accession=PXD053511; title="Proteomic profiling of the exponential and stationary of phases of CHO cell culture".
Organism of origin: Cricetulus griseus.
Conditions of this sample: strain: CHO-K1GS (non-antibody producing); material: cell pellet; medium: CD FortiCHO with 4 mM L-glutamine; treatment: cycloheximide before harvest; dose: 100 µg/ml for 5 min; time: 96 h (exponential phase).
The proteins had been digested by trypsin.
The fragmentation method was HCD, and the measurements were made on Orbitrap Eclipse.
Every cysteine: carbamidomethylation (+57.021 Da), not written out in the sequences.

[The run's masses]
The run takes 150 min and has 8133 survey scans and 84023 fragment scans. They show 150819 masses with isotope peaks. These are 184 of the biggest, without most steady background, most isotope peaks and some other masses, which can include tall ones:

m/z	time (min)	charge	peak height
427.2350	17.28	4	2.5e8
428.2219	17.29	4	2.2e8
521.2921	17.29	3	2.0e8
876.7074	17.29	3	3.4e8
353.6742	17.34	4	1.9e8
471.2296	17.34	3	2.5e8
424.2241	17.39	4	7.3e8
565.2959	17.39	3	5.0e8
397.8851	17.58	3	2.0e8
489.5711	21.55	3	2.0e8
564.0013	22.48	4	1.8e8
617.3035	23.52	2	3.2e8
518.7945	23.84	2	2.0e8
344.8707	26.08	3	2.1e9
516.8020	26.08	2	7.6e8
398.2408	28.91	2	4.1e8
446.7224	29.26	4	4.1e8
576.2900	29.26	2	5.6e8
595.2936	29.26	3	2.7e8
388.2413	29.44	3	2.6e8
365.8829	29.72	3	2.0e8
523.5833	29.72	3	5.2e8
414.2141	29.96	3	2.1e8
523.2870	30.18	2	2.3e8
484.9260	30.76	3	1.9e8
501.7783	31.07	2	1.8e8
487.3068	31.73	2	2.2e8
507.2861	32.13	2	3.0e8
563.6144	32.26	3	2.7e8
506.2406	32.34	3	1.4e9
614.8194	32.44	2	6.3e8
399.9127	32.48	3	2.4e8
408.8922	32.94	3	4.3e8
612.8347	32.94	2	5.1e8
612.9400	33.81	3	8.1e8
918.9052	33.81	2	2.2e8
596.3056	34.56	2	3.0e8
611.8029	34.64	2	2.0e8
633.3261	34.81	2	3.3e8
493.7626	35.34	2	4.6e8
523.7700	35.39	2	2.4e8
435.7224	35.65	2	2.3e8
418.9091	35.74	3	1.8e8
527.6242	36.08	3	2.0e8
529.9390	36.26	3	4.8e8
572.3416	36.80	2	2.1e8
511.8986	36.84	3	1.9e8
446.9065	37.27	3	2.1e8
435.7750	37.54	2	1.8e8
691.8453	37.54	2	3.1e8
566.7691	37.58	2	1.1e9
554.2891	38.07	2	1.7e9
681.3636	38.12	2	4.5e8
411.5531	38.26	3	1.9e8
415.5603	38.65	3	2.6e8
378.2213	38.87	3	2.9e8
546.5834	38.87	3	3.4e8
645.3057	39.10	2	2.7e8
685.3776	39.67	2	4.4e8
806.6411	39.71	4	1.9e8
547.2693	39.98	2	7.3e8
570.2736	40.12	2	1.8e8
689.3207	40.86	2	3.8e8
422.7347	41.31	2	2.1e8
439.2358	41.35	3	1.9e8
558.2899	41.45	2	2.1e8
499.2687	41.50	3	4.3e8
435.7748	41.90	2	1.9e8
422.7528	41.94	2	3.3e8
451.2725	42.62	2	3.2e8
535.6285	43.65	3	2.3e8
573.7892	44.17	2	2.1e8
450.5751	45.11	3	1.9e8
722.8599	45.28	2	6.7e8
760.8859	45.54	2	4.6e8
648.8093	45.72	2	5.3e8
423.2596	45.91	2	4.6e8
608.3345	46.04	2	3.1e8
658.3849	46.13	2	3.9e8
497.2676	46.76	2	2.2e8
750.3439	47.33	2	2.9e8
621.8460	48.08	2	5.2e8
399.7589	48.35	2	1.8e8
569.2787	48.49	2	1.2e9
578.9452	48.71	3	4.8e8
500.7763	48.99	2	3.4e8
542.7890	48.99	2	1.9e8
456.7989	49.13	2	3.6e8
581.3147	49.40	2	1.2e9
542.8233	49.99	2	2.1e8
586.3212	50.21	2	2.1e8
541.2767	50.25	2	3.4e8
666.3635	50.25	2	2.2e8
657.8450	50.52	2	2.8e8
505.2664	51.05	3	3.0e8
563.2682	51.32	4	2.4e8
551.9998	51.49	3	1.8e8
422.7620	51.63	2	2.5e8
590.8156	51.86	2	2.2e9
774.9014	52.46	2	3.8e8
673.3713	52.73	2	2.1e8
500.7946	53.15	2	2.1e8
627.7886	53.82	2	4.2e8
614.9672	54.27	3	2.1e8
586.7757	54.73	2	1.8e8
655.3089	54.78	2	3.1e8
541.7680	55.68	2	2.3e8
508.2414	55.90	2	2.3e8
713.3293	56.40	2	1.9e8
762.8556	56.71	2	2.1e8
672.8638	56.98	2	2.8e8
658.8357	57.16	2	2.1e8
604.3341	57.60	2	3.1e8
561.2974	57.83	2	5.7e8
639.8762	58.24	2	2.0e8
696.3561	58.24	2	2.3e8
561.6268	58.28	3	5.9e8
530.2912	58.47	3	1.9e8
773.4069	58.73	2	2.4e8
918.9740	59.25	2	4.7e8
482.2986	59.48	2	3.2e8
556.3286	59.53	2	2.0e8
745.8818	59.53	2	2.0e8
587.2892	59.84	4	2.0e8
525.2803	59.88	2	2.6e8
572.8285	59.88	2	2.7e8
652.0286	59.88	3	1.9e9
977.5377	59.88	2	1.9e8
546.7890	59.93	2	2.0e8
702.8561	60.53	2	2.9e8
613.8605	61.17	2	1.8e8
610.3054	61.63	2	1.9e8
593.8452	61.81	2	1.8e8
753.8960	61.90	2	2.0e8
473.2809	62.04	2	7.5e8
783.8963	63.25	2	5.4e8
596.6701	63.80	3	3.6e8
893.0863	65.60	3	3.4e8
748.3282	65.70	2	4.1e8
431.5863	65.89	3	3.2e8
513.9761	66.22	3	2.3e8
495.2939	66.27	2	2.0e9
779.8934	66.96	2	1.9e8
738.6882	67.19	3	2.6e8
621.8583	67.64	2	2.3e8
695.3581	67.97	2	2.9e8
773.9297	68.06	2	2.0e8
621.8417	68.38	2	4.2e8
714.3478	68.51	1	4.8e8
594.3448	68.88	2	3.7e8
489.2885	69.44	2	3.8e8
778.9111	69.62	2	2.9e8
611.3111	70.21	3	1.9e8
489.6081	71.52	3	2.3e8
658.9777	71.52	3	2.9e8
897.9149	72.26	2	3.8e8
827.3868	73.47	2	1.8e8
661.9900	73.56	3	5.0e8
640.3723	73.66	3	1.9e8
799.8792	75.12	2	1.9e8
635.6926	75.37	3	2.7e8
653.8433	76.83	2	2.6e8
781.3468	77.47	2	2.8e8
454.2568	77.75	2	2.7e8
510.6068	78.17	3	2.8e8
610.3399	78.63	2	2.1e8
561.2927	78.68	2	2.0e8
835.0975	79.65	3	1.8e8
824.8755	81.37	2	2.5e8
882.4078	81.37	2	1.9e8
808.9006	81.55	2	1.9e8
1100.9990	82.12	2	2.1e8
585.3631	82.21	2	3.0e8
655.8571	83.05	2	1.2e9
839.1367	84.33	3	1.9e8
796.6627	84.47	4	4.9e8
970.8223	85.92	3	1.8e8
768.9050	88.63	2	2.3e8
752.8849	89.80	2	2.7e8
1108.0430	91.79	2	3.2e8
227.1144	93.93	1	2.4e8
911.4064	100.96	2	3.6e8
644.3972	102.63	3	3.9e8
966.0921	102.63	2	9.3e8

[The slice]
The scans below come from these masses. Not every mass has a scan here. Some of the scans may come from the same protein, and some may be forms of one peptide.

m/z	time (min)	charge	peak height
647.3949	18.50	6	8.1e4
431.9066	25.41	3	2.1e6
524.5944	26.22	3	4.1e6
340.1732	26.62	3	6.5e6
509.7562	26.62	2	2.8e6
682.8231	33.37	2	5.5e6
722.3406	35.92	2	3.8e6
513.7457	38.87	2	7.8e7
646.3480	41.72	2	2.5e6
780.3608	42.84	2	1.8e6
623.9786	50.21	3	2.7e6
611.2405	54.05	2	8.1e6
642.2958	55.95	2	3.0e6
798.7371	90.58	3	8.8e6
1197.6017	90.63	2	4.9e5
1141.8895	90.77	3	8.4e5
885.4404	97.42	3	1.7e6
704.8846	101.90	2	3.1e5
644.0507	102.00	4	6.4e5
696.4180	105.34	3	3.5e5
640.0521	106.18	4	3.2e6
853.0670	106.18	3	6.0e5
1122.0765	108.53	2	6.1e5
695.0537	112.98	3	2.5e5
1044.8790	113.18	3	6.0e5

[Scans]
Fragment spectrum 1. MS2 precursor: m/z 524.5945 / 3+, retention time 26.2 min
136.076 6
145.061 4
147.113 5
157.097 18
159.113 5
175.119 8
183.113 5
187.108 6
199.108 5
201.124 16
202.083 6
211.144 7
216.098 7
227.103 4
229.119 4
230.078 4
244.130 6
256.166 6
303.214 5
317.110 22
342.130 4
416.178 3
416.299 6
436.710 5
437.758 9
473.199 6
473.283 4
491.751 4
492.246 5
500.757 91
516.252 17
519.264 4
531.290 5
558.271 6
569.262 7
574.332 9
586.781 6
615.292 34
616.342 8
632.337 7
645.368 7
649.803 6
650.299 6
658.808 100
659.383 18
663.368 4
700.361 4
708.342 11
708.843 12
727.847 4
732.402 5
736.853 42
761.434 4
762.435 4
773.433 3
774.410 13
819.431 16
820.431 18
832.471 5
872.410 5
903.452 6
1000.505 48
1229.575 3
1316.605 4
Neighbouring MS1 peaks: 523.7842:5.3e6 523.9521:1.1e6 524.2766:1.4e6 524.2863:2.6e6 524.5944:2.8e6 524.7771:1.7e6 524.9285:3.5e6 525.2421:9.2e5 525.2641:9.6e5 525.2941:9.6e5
What each peak is:
658.808: y12++
500.757: y8++
1000.505: y8
736.853: y14++
615.292: y11++
317.110: internal SGGD
157.097: b2
659.383: y5
774.410: y6
708.843: y13++ iso1
708.342: y13++
187.108: internal VS
586.781: y10++
903.452: y7
416.299: y3
244.130: internal GVS
202.083: internal SGG
558.271: y9++
256.166: b3
650.299: y12-NH3++
649.803: y12-H2O++
159.113: internal VS-CO
303.214: y2
492.246: y8-NH3++
199.108: internal PE-CO
147.113: y1
145.061: internal SG
227.103: internal PE
342.130: internal DPE
491.751: y8-H2O++
727.847: y14-H2O++
1316.605: y12
230.078: internal DN
1229.575: y11
Ranking: {"VGVSGGDPEDNEIRK": "confident"}
Source protein: alpha-1,2-Mannosidase (Man1a2, G3H910)
Likely co-fragmented peptide: EVSSATNALR, 2+, precursor 524.28. Ions: y1 175.119, b2 229.119, y4 473.283, y5 574.332, y6 645.368, y7 732.402, y8 819.431

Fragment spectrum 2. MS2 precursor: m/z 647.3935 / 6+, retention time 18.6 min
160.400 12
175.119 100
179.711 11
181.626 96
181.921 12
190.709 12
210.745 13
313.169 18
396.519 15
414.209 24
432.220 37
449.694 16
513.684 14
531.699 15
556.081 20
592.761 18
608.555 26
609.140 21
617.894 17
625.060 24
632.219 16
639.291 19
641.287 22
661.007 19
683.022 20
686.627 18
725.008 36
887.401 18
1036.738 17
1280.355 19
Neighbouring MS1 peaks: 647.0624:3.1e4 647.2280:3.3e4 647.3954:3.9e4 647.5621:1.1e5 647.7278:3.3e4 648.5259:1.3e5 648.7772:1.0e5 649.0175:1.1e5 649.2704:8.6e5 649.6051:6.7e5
What each peak is: none
Ranking: not identified

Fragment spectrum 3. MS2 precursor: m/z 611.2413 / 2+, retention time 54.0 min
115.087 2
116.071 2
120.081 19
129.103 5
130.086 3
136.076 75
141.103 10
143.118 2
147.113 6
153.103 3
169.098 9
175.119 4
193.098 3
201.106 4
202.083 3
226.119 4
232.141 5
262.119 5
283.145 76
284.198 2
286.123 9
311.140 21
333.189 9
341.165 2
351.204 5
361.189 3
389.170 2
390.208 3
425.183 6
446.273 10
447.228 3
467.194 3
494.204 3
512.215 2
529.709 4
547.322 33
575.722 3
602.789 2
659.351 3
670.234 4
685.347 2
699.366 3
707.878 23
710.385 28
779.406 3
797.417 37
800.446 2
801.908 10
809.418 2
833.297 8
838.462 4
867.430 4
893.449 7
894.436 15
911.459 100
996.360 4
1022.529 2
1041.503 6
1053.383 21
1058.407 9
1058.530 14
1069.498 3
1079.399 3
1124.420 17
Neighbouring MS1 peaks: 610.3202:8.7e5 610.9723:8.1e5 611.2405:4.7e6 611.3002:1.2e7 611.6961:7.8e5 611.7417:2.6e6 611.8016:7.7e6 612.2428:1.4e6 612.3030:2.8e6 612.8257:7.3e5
What each peak is: none
Ranking: unidentified
Seems to contain ions of: YFNSYTLTGR, 2+, precursor 611.30. Ions: y1 175.119, y2 232.141, b2 311.140, y3 333.189, b3 425.183, y4 446.273, b4 512.215, y5 547.322, y6 710.385, y7 797.417, y8 911.459, y9 1058.530

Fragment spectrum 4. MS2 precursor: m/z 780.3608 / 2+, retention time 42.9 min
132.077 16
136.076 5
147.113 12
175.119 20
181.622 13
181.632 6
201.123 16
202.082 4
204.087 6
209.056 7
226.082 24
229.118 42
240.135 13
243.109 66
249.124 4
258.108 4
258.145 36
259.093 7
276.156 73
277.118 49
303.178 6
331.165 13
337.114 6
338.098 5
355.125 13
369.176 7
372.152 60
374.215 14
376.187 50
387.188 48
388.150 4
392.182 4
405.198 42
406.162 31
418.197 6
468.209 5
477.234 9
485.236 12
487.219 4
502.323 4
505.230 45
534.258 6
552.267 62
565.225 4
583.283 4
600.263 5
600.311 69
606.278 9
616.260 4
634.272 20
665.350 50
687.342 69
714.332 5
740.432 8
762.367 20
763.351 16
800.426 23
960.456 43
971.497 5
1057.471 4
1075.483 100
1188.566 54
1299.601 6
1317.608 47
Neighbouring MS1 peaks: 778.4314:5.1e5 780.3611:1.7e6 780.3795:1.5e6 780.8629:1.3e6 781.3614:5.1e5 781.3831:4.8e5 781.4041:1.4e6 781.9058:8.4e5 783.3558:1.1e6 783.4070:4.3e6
What each peak is:
1075.483: y9
687.342: y6
600.311: y5
243.109: b2
372.152: b3
1188.566: y10
1317.608: y11
960.456: y8
229.118: internal ID
226.082: b2-NH3
800.426: y7
175.119: y1
201.123: internal LS
374.215: y3
355.125: b3-NH3
485.236: b4
303.178: y2
1299.601: y11-H2O
468.209: b4-NH3
714.332: y12-H2O++
600.263: b5
258.108: internal QE
1057.471: b9
583.283: y5-NH3
Ranking: {"NQEIDCLSPEAQR": "confident"}
Source protein: Leucine-rich repeat flightless-interacting protein 1 isoform X17 (Lrrfip1, A0A9J7GRT8)

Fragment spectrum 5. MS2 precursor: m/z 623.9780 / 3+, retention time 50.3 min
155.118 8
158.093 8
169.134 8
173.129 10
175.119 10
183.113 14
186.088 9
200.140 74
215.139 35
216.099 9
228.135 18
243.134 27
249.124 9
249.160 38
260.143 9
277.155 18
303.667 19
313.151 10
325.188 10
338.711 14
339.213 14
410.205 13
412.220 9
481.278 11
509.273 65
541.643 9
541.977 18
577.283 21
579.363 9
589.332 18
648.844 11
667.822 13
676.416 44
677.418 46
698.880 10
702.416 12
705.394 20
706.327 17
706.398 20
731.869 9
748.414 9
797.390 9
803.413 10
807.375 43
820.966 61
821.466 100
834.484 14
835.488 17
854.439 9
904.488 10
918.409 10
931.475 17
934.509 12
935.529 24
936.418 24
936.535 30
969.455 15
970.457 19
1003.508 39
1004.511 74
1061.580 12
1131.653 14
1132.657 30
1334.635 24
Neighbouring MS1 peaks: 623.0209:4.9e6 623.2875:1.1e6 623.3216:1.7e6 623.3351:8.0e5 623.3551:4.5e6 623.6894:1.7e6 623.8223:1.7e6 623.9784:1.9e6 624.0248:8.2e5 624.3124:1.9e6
What each peak is:
807.375: y7
249.160: a2
936.418: y8
1334.635: y12
577.283: y5
277.155: b2
706.327: y6
667.822: y12++
934.509: b8
803.413: b7-H2O
918.409: y8-H2O
797.390: y14++
731.869: y13++
Ranking: {"LYMKPTSLETEDDSIK": "fairly confident"}
Source protein: Elongator complex protein 2 (Elp2, A0A8C2LN87)
Likely co-fragmented peptide: NLPPSGAVPVTGTPPHVVK, 3+, precursor 623.02. Ions: b2 228.135, b3 325.188, b5 509.273, y5 579.363, y6 676.416, y8 834.484, y9 935.529, y11 1131.653

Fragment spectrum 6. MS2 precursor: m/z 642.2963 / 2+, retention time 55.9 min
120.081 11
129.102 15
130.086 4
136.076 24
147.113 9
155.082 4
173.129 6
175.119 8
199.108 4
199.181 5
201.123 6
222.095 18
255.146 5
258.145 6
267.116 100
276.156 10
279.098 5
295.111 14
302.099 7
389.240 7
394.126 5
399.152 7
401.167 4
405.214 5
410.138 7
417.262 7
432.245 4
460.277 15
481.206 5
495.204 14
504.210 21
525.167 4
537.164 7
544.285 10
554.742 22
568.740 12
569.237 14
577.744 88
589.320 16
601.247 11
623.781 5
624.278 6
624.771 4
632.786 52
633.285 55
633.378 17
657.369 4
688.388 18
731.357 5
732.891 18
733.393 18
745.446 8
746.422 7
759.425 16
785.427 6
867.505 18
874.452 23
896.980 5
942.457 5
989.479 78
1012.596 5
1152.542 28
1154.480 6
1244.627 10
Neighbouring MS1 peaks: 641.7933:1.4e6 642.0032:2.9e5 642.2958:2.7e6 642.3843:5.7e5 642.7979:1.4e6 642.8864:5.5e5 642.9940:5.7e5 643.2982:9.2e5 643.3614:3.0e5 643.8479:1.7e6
What each peak is:
267.116: a2
989.479: y9
633.285: p-H2O++
1152.542: y10
136.076: Y immonium
874.452: y8
688.388: y6
759.425: y7
589.320: y5
460.277: y4
129.102: y1-H2O
295.111: b2
276.156: y2
147.113: y1
302.099: internal DDA
389.240: y3
410.138: b3
258.145: y2-H2O
279.098: internal YD
394.126: internal YDD
130.086: y1-NH3
525.167: b4
401.167: internal DDAV
Ranking: {"MYDDAVEAIEK": "confident"}
Source protein: alpha-1,2-Mannosidase (Man1a2, G3H910)

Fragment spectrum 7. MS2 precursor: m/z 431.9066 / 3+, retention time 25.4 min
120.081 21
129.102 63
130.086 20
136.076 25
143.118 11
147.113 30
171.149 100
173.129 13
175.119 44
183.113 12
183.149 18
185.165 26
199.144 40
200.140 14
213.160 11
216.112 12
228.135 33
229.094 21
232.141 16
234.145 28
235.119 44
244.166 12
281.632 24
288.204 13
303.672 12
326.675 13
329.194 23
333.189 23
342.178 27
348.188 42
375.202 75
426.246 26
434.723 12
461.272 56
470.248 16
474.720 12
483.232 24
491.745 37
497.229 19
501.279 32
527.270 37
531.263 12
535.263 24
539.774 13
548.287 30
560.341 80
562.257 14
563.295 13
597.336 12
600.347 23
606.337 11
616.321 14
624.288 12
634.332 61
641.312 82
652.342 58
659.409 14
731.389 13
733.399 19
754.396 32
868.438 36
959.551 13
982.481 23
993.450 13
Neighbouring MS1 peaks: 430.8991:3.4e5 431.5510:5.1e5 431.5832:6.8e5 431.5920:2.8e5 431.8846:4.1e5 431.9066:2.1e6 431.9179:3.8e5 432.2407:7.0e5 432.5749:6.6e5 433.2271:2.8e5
What each peak is:
171.149: a2
641.312: y6
175.119: y1
199.144: b2
527.270: y5
491.745: y9++
868.438: y8
754.396: y7
548.287: y10++
342.178: internal INN
483.232: y9-NH3++
333.189: y3
982.481: y9
470.248: y4
232.141: y2
539.774: y10-NH3++
624.288: y6-NH3
434.723: y8++
Ranking: {"VVINNLNGHTGR": "confident"}
Source protein: Elongator complex protein 2 (Elp2, A0A8C2LN87)
Likely co-fragmented peptide: HGVHMMVATPGR, 3+, precursor 431.55. Ions: y3 329.194, y5 501.279, b5 562.257, y6 600.347, y7 731.389

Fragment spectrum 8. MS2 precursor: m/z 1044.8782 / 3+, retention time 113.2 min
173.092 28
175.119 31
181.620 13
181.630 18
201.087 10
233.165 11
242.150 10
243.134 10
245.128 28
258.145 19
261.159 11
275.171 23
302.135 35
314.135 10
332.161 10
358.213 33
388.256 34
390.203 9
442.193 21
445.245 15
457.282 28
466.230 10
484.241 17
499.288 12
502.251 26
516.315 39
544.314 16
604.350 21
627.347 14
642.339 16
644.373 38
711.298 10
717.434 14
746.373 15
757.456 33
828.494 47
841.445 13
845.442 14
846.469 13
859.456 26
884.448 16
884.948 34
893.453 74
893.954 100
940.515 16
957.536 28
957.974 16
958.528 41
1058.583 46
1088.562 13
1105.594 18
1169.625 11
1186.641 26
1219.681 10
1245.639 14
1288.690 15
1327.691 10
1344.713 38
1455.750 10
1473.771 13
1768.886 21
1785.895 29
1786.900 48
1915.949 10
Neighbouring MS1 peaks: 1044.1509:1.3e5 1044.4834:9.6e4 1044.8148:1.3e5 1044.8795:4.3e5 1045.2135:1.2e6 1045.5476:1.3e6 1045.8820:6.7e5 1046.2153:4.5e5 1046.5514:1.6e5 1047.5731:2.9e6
What each peak is:
893.954: y16++ iso1
893.453: y16++
1786.900: y16 iso1
828.494: y7
1058.583: y9
958.528: b9
516.315: y4
644.373: y5
1344.713: y12
302.135: b3
884.948: y16-NH3++
388.256: y3
757.456: y6
358.213: internal PFI
1785.895: y16
245.128: internal PF
173.092: b2
457.282: internal PFIV
957.536: y8
1186.641: y10
859.456: b8
502.251: b5
275.171: y2
604.350: internal PFIVF
442.193: internal PTDQ
1768.886: y16-NH3
258.145: y2-NH3
1105.594: b10
484.241: b5-H2O
884.448: y16-H2O++
957.974: y17++
940.515: b9-H2O
746.373: b7
445.245: internal LSPF
627.347: y5-NH3
717.434: internal PFIVFI
841.445: b8-H2O
499.288: y4-NH3
233.165: internal FI-CO
261.159: internal FI
1169.625: y10-NH3
1327.691: y12-NH3
314.135: internal PTD
242.150: internal LQ
243.134: internal EL
332.161: internal SPF
201.087: internal AE
1455.750: y13-NH3
390.203: internal FIE
Ranking: {"TAELSPFIVFIEPTDQGTQTEALQQLQK": "confident"}
Source protein: 55 kDa erythrocyte membrane protein (Mpp1, G3HV90)

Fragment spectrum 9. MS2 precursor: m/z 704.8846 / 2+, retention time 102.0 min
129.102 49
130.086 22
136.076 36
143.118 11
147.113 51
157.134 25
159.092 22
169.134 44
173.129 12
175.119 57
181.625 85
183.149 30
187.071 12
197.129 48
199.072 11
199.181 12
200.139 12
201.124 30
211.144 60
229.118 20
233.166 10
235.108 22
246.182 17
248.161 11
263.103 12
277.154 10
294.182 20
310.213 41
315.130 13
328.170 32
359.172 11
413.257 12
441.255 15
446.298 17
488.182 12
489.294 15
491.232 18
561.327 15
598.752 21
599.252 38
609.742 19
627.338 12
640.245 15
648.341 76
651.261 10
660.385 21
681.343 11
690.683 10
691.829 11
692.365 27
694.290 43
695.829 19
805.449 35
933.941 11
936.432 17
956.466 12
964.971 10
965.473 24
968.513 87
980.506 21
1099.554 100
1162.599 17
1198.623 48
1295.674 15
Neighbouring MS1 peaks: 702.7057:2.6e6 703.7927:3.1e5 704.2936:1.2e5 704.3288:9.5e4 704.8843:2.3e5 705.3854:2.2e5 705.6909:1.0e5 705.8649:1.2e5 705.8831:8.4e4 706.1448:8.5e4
What each peak is:
1099.554: y9
968.513: y8
648.341: y11++
211.144: b2
147.113: y1
129.102: y1-H2O
1198.623: y10
197.129: internal PV
169.134: internal PV-CO
310.213: b3
136.076: Y immonium
805.449: y7
328.170: internal PVM
183.149: a2
201.124: internal SI
692.365: y6
130.086: y1-NH3
491.232: internal PVMY
246.182: y2
446.298: y4
561.327: y5
441.255: b4
1295.674: y11
173.129: internal SI-CO
413.257: a4
277.154: internal YL
Ranking: {"LPVMYLMDSIVK": "confident"}
Source protein: Pre-mRNA cleavage complex 2 protein Pcf11 (H671_3g9607, A0A061I8P9)

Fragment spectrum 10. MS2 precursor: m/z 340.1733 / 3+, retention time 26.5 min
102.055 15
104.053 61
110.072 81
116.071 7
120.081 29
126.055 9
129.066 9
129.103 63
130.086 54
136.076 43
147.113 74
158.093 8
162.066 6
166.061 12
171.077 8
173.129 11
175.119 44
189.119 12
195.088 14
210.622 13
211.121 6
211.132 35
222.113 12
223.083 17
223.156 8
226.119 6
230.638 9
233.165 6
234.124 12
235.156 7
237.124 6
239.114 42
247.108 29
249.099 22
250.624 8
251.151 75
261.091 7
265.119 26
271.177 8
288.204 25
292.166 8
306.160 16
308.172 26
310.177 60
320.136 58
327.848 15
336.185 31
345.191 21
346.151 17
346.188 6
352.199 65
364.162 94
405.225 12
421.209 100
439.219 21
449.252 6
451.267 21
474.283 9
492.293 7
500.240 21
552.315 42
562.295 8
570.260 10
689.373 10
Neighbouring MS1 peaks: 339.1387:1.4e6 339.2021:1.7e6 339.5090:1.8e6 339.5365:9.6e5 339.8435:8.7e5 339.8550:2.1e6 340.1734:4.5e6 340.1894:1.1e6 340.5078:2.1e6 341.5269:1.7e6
What each peak is:
421.209: y3-H2O
110.072: H immonium
251.151: b2
147.113: y1
352.199: b3
129.103: y1-H2O
104.053: M immonium
310.177: y2
130.086: y1-NH3
136.076: Y immonium
239.114: internal HT
439.219: y3
102.055: E immonium
570.260: y4
223.156: a2
292.166: y2-H2O
261.091: internal ME
449.252: b4
211.121: internal HT-CO
Ranking: {"IHTPMEYK": "confident"}
Source protein: Isocitrate dehydrogenase [NAD] subunit, mitochondrial (Idh3b, G3H450)

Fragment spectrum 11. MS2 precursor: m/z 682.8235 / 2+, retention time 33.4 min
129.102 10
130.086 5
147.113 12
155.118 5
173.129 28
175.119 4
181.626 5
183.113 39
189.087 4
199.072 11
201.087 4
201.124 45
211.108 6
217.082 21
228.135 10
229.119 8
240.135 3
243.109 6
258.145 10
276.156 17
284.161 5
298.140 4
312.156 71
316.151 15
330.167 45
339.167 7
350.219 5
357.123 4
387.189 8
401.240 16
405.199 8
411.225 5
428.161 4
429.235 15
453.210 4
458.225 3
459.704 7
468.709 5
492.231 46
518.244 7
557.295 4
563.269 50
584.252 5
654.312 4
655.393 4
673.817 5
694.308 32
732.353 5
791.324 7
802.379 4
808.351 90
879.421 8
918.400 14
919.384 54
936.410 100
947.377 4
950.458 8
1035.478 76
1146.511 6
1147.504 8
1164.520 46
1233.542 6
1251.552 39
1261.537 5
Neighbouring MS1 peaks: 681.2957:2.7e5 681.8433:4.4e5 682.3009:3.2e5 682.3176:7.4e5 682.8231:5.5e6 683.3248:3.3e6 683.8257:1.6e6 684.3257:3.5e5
What each peak is:
936.410: y8
808.351: y7
1035.478: y9
312.156: b3-H2O
919.384: y8-NH3
563.269: y5
492.231: y4
1164.520: y10
330.167: b3
201.124: b2
183.113: b2-H2O
1251.552: y11
694.308: y6
173.129: a2
217.082: internal SE
276.156: y2
401.240: a4
316.151: internal SEV
429.235: b4
918.400: y8-H2O
147.113: y1
199.072: internal SE-H2O
228.135: internal VQ
129.102: y1-H2O
258.145: y2-H2O
405.199: y3
1147.504: y10-NH3
387.189: y3-H2O
229.119: internal EV
791.324: y7-NH3
518.244: y9++
459.704: y8-H2O++
211.108: internal EV-H2O
1146.511: y10-H2O
1233.542: y11-H2O
243.109: internal QN
130.086: y1-NH3
468.709: y8++
673.817: p-H2O++
411.225: b4-H2O
189.087: internal SE-CO
557.295: b5
298.140: internal SEV-H2O
654.312: b6-NH3
802.379: b7
Ranking: {"LSEVQNMASEEK": "confident"}
Source protein: Isocitrate dehydrogenase [NAD] subunit, mitochondrial (Idh3b, G3H450)

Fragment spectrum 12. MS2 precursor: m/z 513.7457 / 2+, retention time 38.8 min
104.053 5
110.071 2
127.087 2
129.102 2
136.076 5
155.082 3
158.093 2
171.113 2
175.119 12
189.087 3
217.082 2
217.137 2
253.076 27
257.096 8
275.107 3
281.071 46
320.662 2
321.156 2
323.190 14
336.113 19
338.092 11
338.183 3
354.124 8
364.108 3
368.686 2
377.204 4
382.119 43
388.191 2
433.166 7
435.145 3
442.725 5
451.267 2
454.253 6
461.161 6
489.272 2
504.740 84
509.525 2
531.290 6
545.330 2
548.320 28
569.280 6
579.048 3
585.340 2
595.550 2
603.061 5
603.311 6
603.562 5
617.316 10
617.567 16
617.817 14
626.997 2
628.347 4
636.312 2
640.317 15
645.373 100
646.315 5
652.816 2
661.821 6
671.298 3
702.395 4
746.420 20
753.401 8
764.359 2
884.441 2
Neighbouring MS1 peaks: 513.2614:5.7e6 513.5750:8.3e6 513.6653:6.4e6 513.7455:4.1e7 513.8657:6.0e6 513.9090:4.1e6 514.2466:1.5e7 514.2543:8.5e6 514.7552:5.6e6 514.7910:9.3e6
What each peak is: none
Ranking: unknown

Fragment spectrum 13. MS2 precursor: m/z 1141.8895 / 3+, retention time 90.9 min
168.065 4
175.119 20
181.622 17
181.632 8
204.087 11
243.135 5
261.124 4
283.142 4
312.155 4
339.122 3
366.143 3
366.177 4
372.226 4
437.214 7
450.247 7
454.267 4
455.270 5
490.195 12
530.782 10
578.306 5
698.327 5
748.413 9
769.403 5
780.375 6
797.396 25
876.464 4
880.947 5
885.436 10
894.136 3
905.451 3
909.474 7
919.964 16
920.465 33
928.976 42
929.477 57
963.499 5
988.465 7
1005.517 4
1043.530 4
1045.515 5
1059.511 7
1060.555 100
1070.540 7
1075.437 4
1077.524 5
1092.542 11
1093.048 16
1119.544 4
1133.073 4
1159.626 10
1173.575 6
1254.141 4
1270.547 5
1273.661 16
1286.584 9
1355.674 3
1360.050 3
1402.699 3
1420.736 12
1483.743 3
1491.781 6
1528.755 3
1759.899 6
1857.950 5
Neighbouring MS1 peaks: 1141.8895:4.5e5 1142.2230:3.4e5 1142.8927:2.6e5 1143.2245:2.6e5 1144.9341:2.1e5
What each peak is:
1060.555: y9
929.477: y17++ iso1
928.976: y17++
920.465: y17-NH3++
175.119: y1
919.964: y17-H2O++
1273.661: y11
1420.736: y12
490.195: internal PYND
530.782: y9++
1159.626: y10
748.413: y6
437.214: internal PPGNA
1059.511: b10-H2O
450.247: y3
1491.781: y13
1173.575: y21++
1759.899: y16
963.499: y8
578.306: y4
1077.524: b10
243.135: b2
261.124: internal PY
366.177: internal PPGN
312.155: b3-H2O
876.464: y7
Ranking: {"LESVSFNQTAPYNDPPGNAFNVPSQGLQFQR with an M+1 precursor": "confident"}
Source protein: Pre-mRNA cleavage complex 2 protein Pcf11 (H671_3g9607, A0A061I8P9)

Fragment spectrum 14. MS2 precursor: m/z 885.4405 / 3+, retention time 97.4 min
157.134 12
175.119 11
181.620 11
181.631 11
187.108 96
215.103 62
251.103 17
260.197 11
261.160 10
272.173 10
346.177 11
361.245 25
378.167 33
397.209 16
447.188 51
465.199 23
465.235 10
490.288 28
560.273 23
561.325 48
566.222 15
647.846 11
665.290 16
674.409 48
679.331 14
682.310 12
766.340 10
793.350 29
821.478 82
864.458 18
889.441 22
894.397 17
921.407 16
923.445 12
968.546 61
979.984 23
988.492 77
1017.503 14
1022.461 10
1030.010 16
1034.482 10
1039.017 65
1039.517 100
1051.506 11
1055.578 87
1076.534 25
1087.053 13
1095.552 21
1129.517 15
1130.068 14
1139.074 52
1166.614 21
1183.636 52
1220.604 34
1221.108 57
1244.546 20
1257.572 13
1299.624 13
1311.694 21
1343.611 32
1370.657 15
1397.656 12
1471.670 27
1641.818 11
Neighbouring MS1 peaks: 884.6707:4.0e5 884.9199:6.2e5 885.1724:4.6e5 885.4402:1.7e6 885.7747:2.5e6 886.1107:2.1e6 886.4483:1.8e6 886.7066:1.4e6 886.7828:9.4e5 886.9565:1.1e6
What each peak is:
1039.517: y18++ iso1
187.108: a2
1055.578: y9
821.478: y7
988.492: y17++
1039.017: y18++
215.103: b2
968.546: y8
1221.108: y21++ iso1
1183.636: y10
1139.074: y20++
447.188: b4-H2O
561.325: y5
674.409: y6
1220.604: y21++
378.167: b3
1343.611: b12
490.288: y4
1471.670: b13
361.245: y3
979.984: y17-NH3++
465.199: b4
560.273: b5-H2O
889.441: y15++
1166.614: y10-NH3
1095.552: y19++
1311.694: y11
1244.546: b11
251.103: internal YS
665.290: internal PTHDDV
1030.010: y18-H2O++
1129.517: b10
566.222: internal PTHDD
1130.068: y20-H2O++
679.331: b6
1087.053: y19-NH3++
260.197: y2
261.160: internal FL
465.235: internal YSLT
Ranking: {"DVYSLTPTHDDVQQSFFLAETLK": "confident"}
Source protein: alpha-1,2-Mannosidase (Man1a2, G3H910)
Likely co-fragmented peptide: IHVQGTDLPDPIATFQQLDQEYK, 3+, precursor 886.12. Ions: y5 682.310, b8 864.458, y7 923.445, y8 1051.506, b10 1076.534, y10 1299.624, y11 1370.657

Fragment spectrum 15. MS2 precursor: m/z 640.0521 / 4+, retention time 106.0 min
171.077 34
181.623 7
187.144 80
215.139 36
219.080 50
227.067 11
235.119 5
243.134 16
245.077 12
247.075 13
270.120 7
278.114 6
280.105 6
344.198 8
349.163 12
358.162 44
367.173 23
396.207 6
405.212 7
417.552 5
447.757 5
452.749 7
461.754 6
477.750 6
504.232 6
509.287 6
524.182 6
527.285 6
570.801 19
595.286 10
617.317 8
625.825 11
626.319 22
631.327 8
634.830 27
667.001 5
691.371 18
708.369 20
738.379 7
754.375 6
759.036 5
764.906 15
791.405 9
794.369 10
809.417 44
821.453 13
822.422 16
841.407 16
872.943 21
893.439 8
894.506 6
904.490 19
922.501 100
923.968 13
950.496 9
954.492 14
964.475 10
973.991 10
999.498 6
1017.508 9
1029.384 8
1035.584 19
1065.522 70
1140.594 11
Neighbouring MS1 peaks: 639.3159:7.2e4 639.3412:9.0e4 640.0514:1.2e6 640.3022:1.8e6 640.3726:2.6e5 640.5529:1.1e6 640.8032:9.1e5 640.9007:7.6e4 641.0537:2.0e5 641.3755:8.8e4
What each peak is:
219.080: a2
634.830: y12++
367.173: y4
626.319: y12-NH3++
872.943: y16++
570.801: y11++
691.371: y13++
841.407: y8
822.422: y15++
764.906: y14++
954.492: y9
247.075: b2
349.163: y4-H2O
625.825: y12-H2O++
1140.594: y11
973.991: y18++
1017.508: y19++
1029.384: b10
617.317: y6
270.120: y3
524.182: b5
477.750: y9++
504.232: y5
278.114: internal GGY
527.285: y10++
754.375: y7
Ranking: {"DMGGYSTTTDFIQSVISHLHPHGG": "confident"}
Source protein: Isocitrate dehydrogenase [NAD] subunit, mitochondrial (Idh3b, G3H450)

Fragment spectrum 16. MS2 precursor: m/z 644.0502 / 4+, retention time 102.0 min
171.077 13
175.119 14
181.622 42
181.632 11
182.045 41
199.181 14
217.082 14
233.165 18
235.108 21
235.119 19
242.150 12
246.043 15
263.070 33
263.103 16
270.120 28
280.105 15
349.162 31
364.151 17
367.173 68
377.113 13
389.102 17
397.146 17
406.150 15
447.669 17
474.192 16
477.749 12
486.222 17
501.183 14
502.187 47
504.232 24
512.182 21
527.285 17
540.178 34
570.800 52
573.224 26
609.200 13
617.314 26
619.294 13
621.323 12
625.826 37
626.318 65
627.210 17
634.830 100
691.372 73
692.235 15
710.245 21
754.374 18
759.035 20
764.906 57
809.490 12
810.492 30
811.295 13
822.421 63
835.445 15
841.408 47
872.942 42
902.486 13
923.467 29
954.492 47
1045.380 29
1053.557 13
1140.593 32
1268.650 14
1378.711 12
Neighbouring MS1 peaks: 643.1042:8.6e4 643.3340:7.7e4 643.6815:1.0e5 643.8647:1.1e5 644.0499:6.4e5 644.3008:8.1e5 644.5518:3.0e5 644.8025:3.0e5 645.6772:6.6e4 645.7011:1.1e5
Compared with scan 15, this peptide measures about 15.99 Da heavier. The peaks in common include that scan's y10++, y11, y11++, y12++, y13++, y14++, y15++ and y16++. Shifted by that mass: scan 15's b2 to 263.070, b5 to 540.178, b10 to 1045.380.
What each peak is:
634.830: y12++
691.372: y13++
367.173: y4
626.318: y12-NH3++
822.421: y15++
764.906: y14++
570.800: y11++
841.408: y8
954.492: y9
872.942: y16++
625.826: y12-H2O++
540.178: b5
263.070: b2
1140.593: y11
349.162: y4-H2O
923.467: y17++
1045.380: b10
270.120: y3
617.314: y6
504.232: y5
710.245: b7-H2O
512.182: a5
235.108: internal DF-CO
235.119: internal HP
754.374: y7
364.151: internal TDF
527.285: y10++
627.210: b6
263.103: internal DF
217.082: internal TD
1268.650: y12
377.113: b4
609.200: b6-H2O
811.295: b8-H2O
1053.557: y10
242.150: internal IQ
477.749: y9++
Ranking: {"DM[Oxidation]GGYSTTTDFIQSVISHLHPHGG": "confident"}
Source protein: Isocitrate dehydrogenase [NAD] subunit, mitochondrial (Idh3b, G3H450)

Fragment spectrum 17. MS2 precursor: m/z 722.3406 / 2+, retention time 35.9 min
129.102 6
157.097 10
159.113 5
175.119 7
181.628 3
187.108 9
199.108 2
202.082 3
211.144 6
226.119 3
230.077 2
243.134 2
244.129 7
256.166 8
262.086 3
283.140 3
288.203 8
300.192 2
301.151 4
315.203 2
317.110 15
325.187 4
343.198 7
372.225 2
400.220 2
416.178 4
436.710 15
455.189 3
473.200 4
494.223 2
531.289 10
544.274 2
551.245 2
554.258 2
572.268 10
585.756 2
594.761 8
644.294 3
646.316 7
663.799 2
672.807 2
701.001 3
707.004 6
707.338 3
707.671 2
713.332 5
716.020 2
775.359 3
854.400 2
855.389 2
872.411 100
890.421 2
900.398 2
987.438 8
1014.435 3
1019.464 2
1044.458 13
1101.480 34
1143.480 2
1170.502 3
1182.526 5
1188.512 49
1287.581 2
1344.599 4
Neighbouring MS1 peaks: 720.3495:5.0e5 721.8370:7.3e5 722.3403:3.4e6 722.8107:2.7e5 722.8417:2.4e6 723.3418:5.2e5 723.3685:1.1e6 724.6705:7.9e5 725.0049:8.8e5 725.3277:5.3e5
Relative to scan 1, the neutral mass is about 128.10 Da lighter. Shared peaks include that scan's b2 and b3. Moved by the same mass: scan 1's y2 to 175.119 (y1 here), y3 to 288.203 (y2 here), y5 to 531.289 (y4 here), y6 to 646.316 (y5 here), y7 to 775.359 (y6 here).
What each peak is:
872.411: y7
1188.512: y11
1101.480: y10
317.110: internal SGGD
436.710: y7++
1044.458: y9
531.289: y4
157.097: b2
572.268: b7
187.108: internal VS
594.761: y11++
256.166: b3
987.438: y8
288.203: y2
343.198: b4
175.119: y1
646.316: y5
244.129: internal GVS
129.102: a2
159.113: internal VS-CO
713.332: p-H2O++
325.187: b4-H2O
301.151: internal GVSG
1344.599: y13
644.294: y12++
775.359: y6
202.082: internal SGG
226.119: internal GVS-H2O
1170.502: y11-H2O
663.799: y13-H2O++
554.258: b7-H2O
315.203: a4
372.225: a5
1287.581: y12
585.756: y11-H2O++
494.223: y8++
551.245: y10++
544.274: a7
855.389: y7-NH3
243.134: internal EI
672.807: y13++
230.077: internal DN
400.220: b5
854.400: y7-H2O
Ranking: {"VGVSGGDPEDNEIR": "confident"}
Source protein: alpha-1,2-Mannosidase (Man1a2, G3H910)

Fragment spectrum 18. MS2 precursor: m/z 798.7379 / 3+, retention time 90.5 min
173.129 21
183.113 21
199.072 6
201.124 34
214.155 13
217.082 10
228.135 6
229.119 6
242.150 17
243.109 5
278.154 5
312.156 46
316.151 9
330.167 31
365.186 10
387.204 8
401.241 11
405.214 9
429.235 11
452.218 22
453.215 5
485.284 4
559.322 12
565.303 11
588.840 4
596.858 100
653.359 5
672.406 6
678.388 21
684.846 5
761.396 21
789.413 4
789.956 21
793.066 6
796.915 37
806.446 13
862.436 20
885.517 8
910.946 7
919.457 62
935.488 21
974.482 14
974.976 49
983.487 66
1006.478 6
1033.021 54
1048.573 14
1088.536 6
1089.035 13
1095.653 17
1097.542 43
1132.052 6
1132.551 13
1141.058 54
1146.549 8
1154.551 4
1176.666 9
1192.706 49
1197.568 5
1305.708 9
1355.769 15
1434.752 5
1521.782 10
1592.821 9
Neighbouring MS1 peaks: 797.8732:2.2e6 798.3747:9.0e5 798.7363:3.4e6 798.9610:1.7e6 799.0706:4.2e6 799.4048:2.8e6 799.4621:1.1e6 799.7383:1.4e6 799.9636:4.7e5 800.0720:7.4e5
Against scan 11, the neutral mass is about 1029.56 Da heavier. Recurring here: scan 11's b2, b3 and b4. Moved by the same mass: that scan's y1 to 1176.666 (y10 here), y2 to 1305.708 (y11 here), y3 to 1434.752 (y12 here), y4 to 1521.782 (y13 here), y5 to 1592.821 (y14 here).
What each peak is:
983.487: y17++
919.457: y16++
1141.058: y20++
1033.021: y18++
974.976: y17-NH3++
312.156: b3-H2O
1097.542: y19++
796.915: y14++
201.124: b2
330.167: b3
452.218: y4
173.129: a2
935.488: y8
183.113: b2-H2O
761.396: y13++
678.388: y6
862.436: y15++
974.482: y17-H2O++
1048.573: y9
1089.035: y19-NH3++
1132.551: y20-NH3++
806.446: y7
401.241: a4
429.235: b4
565.303: y5
217.082: internal SE
365.186: y3
1521.782: y13
1176.666: y10
316.151: internal SEV
1592.821: y14
1305.708: y11
910.946: y16-NH3++
1132.052: y20-H2O++
228.135: internal VQ
229.119: internal EV
199.072: internal SE-H2O
1088.536: y19-H2O++
793.066: p-NH3+++
243.109: internal QN
653.359: y11++
278.154: y2
1434.752: y12
588.840: y10++
789.413: y7-NH3
Ranking: {"LSEVQNMASEEKLEQLLSSMK": "confident"}
Source protein: Isocitrate dehydrogenase [NAD] subunit, mitochondrial (Idh3b, G3H450)
Likely co-fragmented peptide: QIYPPINVLPSLSR, 2+, precursor 798.96. Ions: b2 242.150, b3 405.214, y5 559.322, y6 672.406, y8 885.517, y10 1095.653, y11 1192.706, y12 1355.769

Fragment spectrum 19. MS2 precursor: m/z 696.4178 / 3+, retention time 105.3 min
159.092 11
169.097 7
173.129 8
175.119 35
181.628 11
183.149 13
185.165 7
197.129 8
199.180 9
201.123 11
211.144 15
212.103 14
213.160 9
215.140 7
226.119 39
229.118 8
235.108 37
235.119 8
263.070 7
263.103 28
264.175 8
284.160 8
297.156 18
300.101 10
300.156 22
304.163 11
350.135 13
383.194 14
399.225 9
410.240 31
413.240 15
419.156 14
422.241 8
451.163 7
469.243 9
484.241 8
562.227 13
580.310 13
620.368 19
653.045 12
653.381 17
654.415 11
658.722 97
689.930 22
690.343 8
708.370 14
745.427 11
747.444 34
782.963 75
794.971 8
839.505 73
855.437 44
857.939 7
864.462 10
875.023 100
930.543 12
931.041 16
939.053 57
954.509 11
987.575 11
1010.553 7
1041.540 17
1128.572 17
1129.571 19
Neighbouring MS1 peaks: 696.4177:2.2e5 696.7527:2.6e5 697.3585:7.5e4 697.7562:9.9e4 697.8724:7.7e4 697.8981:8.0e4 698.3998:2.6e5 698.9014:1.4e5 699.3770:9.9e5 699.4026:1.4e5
What each peak is:
875.023: y16++
658.722: y18+++
782.963: y14++
839.505: y15++
939.053: y17++
175.119: y1
747.444: y13++
410.240: b4
300.156: internal LAD
689.930: y12++
297.156: internal PQA
931.041: y17-NH3++ iso1
211.144: b2
183.149: a2
930.543: y17-NH3++
654.415: y11++
987.575: y18++
264.175: y4++
Ranking: {"LPQALADAAQLLLLERPVR": "confident"}
Source protein: Methyltransferase-like protein 17 (H671_1g2244, A0A061INB8)

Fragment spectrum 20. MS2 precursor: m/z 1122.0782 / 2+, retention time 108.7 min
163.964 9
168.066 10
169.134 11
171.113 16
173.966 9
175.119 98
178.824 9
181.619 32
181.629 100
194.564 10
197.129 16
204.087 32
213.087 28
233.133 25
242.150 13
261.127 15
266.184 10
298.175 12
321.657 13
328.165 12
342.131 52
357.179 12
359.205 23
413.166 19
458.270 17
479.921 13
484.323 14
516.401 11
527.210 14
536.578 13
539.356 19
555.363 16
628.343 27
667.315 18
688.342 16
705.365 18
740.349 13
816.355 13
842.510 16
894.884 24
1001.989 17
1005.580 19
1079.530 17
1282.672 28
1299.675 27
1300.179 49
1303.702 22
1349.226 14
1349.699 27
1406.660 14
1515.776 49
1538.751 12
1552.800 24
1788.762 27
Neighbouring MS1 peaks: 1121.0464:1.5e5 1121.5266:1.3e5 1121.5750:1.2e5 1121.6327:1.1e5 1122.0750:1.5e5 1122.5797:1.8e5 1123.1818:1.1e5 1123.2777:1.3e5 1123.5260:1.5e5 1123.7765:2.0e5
What each peak is: none
Ranking: no reliable match

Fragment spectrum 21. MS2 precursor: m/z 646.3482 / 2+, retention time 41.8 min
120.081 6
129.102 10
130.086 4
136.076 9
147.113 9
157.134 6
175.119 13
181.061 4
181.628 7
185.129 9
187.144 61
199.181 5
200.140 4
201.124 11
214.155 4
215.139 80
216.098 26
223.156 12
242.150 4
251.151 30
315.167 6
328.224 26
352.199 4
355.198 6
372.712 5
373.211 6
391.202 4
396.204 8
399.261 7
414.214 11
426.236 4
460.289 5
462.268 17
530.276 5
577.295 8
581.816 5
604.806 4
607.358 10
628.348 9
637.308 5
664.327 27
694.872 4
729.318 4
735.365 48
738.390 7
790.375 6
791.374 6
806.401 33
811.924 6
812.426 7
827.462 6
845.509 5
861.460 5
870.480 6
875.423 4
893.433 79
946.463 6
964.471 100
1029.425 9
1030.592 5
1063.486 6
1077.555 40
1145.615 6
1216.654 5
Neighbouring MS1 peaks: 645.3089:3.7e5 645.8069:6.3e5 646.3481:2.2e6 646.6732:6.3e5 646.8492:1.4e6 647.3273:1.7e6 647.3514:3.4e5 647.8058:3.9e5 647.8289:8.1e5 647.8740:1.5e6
What each peak is:
964.471: y10
215.139: b2
893.433: y9
187.144: a2
735.365: y7
1077.555: y11
806.401: y8
664.327: y6
328.224: b3
462.268: y4
175.119: y1
201.124: internal TV
185.129: internal IA
577.295: y5
399.261: b4
946.463: y10-H2O
157.134: internal IA-CO
530.276: y11-H2O++
875.423: y9-H2O
Ranking: {"TLIASAASDSTVR": "confident"}
Source protein: Elongator complex protein 2 (Elp2, A0A8C2LN87)

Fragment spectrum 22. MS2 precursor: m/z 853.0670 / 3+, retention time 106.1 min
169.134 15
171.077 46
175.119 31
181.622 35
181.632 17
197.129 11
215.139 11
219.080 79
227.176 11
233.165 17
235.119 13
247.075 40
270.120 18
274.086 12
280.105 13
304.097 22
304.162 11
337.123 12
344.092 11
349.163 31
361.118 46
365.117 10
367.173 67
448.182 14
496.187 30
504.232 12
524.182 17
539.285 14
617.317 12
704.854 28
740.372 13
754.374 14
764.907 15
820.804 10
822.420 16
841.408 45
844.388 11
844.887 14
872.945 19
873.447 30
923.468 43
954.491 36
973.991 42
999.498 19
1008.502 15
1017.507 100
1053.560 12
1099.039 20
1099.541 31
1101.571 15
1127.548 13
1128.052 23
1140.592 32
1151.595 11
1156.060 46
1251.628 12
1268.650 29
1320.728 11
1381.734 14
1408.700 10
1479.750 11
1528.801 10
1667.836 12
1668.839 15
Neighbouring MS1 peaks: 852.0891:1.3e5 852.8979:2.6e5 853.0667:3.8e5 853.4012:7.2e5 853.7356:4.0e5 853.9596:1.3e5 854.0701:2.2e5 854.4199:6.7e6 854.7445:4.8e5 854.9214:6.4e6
Same neutral mass as scan 15, in a different charge state and at about the same time. The peaks in common include that scan's y8, y9, y11, y14++, y15++, y16++, y18++ and y19++.
What each peak is:
1017.507: y19++
219.080: a2
367.173: y4
1156.060: y22++
361.118: b4
841.408: y8
923.468: y17++
973.991: y18++
247.075: b2
954.491: y9
1140.592: y11
1099.541: y20++ iso1
349.163: y4-H2O
496.187: a5
873.447: y16++ iso1
1268.650: y12
1128.052: y21++ iso1
304.097: b3
1099.039: y20++
872.945: y16++
270.120: y3
524.182: b5
822.420: y15++
1008.502: y19-H2O++
764.907: y14++
1381.734: y13
754.374: y7
1127.548: y21++
235.119: internal HP
1053.560: y10
617.317: y6
1251.628: y12-NH3
504.232: y5
1528.801: y14
Ranking: {"DMGGYSTTTDFIQSVISHLHPHGG": "confident"}
Source protein: Isocitrate dehydrogenase [NAD] subunit, mitochondrial (Idh3b, G3H450)

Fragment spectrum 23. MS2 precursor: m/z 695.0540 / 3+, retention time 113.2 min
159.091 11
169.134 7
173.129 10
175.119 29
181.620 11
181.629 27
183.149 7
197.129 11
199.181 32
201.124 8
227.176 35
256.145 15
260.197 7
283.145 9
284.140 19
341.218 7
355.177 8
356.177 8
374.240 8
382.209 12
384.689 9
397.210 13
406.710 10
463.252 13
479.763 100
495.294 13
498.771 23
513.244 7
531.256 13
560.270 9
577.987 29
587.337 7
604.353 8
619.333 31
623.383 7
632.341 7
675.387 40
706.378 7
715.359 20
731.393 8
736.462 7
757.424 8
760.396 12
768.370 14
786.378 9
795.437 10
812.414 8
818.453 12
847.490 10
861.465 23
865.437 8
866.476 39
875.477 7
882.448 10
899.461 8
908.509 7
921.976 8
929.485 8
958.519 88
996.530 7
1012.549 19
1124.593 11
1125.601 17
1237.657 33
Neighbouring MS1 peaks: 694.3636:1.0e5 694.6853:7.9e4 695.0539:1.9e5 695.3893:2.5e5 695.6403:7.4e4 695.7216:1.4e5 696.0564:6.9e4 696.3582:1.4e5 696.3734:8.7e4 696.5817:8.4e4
What each peak is:
479.763: y8++
958.519: y8
675.387: y6
227.176: b2
199.181: a2
861.465: y7
1012.549: b10
531.256: internal PAFNT
159.091: W immonium
757.424: b7
604.353: y5
355.177: internal PWA
374.240: y3
260.197: y2
Ranking: {"LLPAFNTPTGIPWAMVNLK": "confident"}
Source protein: alpha-1,2-Mannosidase (Man1a2, G3H910)

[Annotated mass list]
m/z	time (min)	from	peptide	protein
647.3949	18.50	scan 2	unknown	-
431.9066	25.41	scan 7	VVINNLNGHTGR	Elp2
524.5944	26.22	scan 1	VGVSGGDPEDNEIRK	Man1a2
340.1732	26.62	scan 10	IHTPMEYK	Idh3b
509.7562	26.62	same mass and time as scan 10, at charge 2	IHTPMEYK	Idh3b
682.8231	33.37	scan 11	LSEVQNMASEEK	Idh3b
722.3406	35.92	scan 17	VGVSGGDPEDNEIR	Man1a2
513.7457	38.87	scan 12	unknown	-
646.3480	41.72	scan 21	TLIASAASDSTVR	Elp2
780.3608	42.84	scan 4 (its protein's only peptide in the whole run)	NQEIDCLSPEAQR	Lrrfip1 (rests on one peptide)
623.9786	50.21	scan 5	LYMKPTSLETEDDSIK	Elp2
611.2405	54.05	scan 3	unknown	-
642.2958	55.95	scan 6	MYDDAVEAIEK	Man1a2
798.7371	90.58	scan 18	LSEVQNMASEEKLEQLLSSMK	Idh3b
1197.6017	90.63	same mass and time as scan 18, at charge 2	LSEVQNMASEEKLEQLLSSMK	Idh3b
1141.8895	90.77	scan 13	LESVSFNQTAPYNDPPGNAFNVPSQGLQFQR with an M+1 precursor	Pre-mRNA cleavage complex 2 protein Pcf11 (A0A061I8P9)
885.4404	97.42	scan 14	DVYSLTPTHDDVQQSFFLAETLK	Man1a2
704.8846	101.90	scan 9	LPVMYLMDSIVK	Pre-mRNA cleavage complex 2 protein Pcf11 (A0A061I8P9)
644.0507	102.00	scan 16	DM[Oxidation]GGYSTTTDFIQSVISHLHPHGG	Idh3b
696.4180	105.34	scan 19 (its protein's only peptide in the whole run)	LPQALADAAQLLLLERPVR	Methyltransferase-like protein 17 (A0A061INB8) (rests on one peptide)
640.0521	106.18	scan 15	DMGGYSTTTDFIQSVISHLHPHGG	Idh3b
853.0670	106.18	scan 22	DMGGYSTTTDFIQSVISHLHPHGG	Idh3b
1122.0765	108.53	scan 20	unknown	-
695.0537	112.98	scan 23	LLPAFNTPTGIPWAMVNLK	Man1a2
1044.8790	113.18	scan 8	TAELSPFIVFIEPTDQGTQTEALQQLQK	Mpp1

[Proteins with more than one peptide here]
- Scans 1, 6, 14, 17 and 23: 5 peptides of alpha-1,2-Mannosidase (Man1a2, G3H910). These scans cover residues 165-179, 298-316, 422-432 and 576-598 of its 641 residues.
- Scans 5, 7 and 21: 3 peptides of Elongator complex protein 2 (Elp2, A0A8C2LN87). These scans cover residues 49-60, 128-140 and 238-253 of its 833 residues.
- Scans 9 and 13: 2 peptides of Pre-mRNA cleavage complex 2 protein Pcf11 (H671_3g9607, A0A061I8P9). These scans cover residues 71-82 and 1252-1282 of its 2009 residues.
- Scans 10, 11, 15, 16, 18 and 22: 4 peptides of Isocitrate dehydrogenase [NAD] subunit, mitochondrial (Idh3b, G3H450). These scans cover residues 85-105, 115-122 and 362-385 of its 385 residues.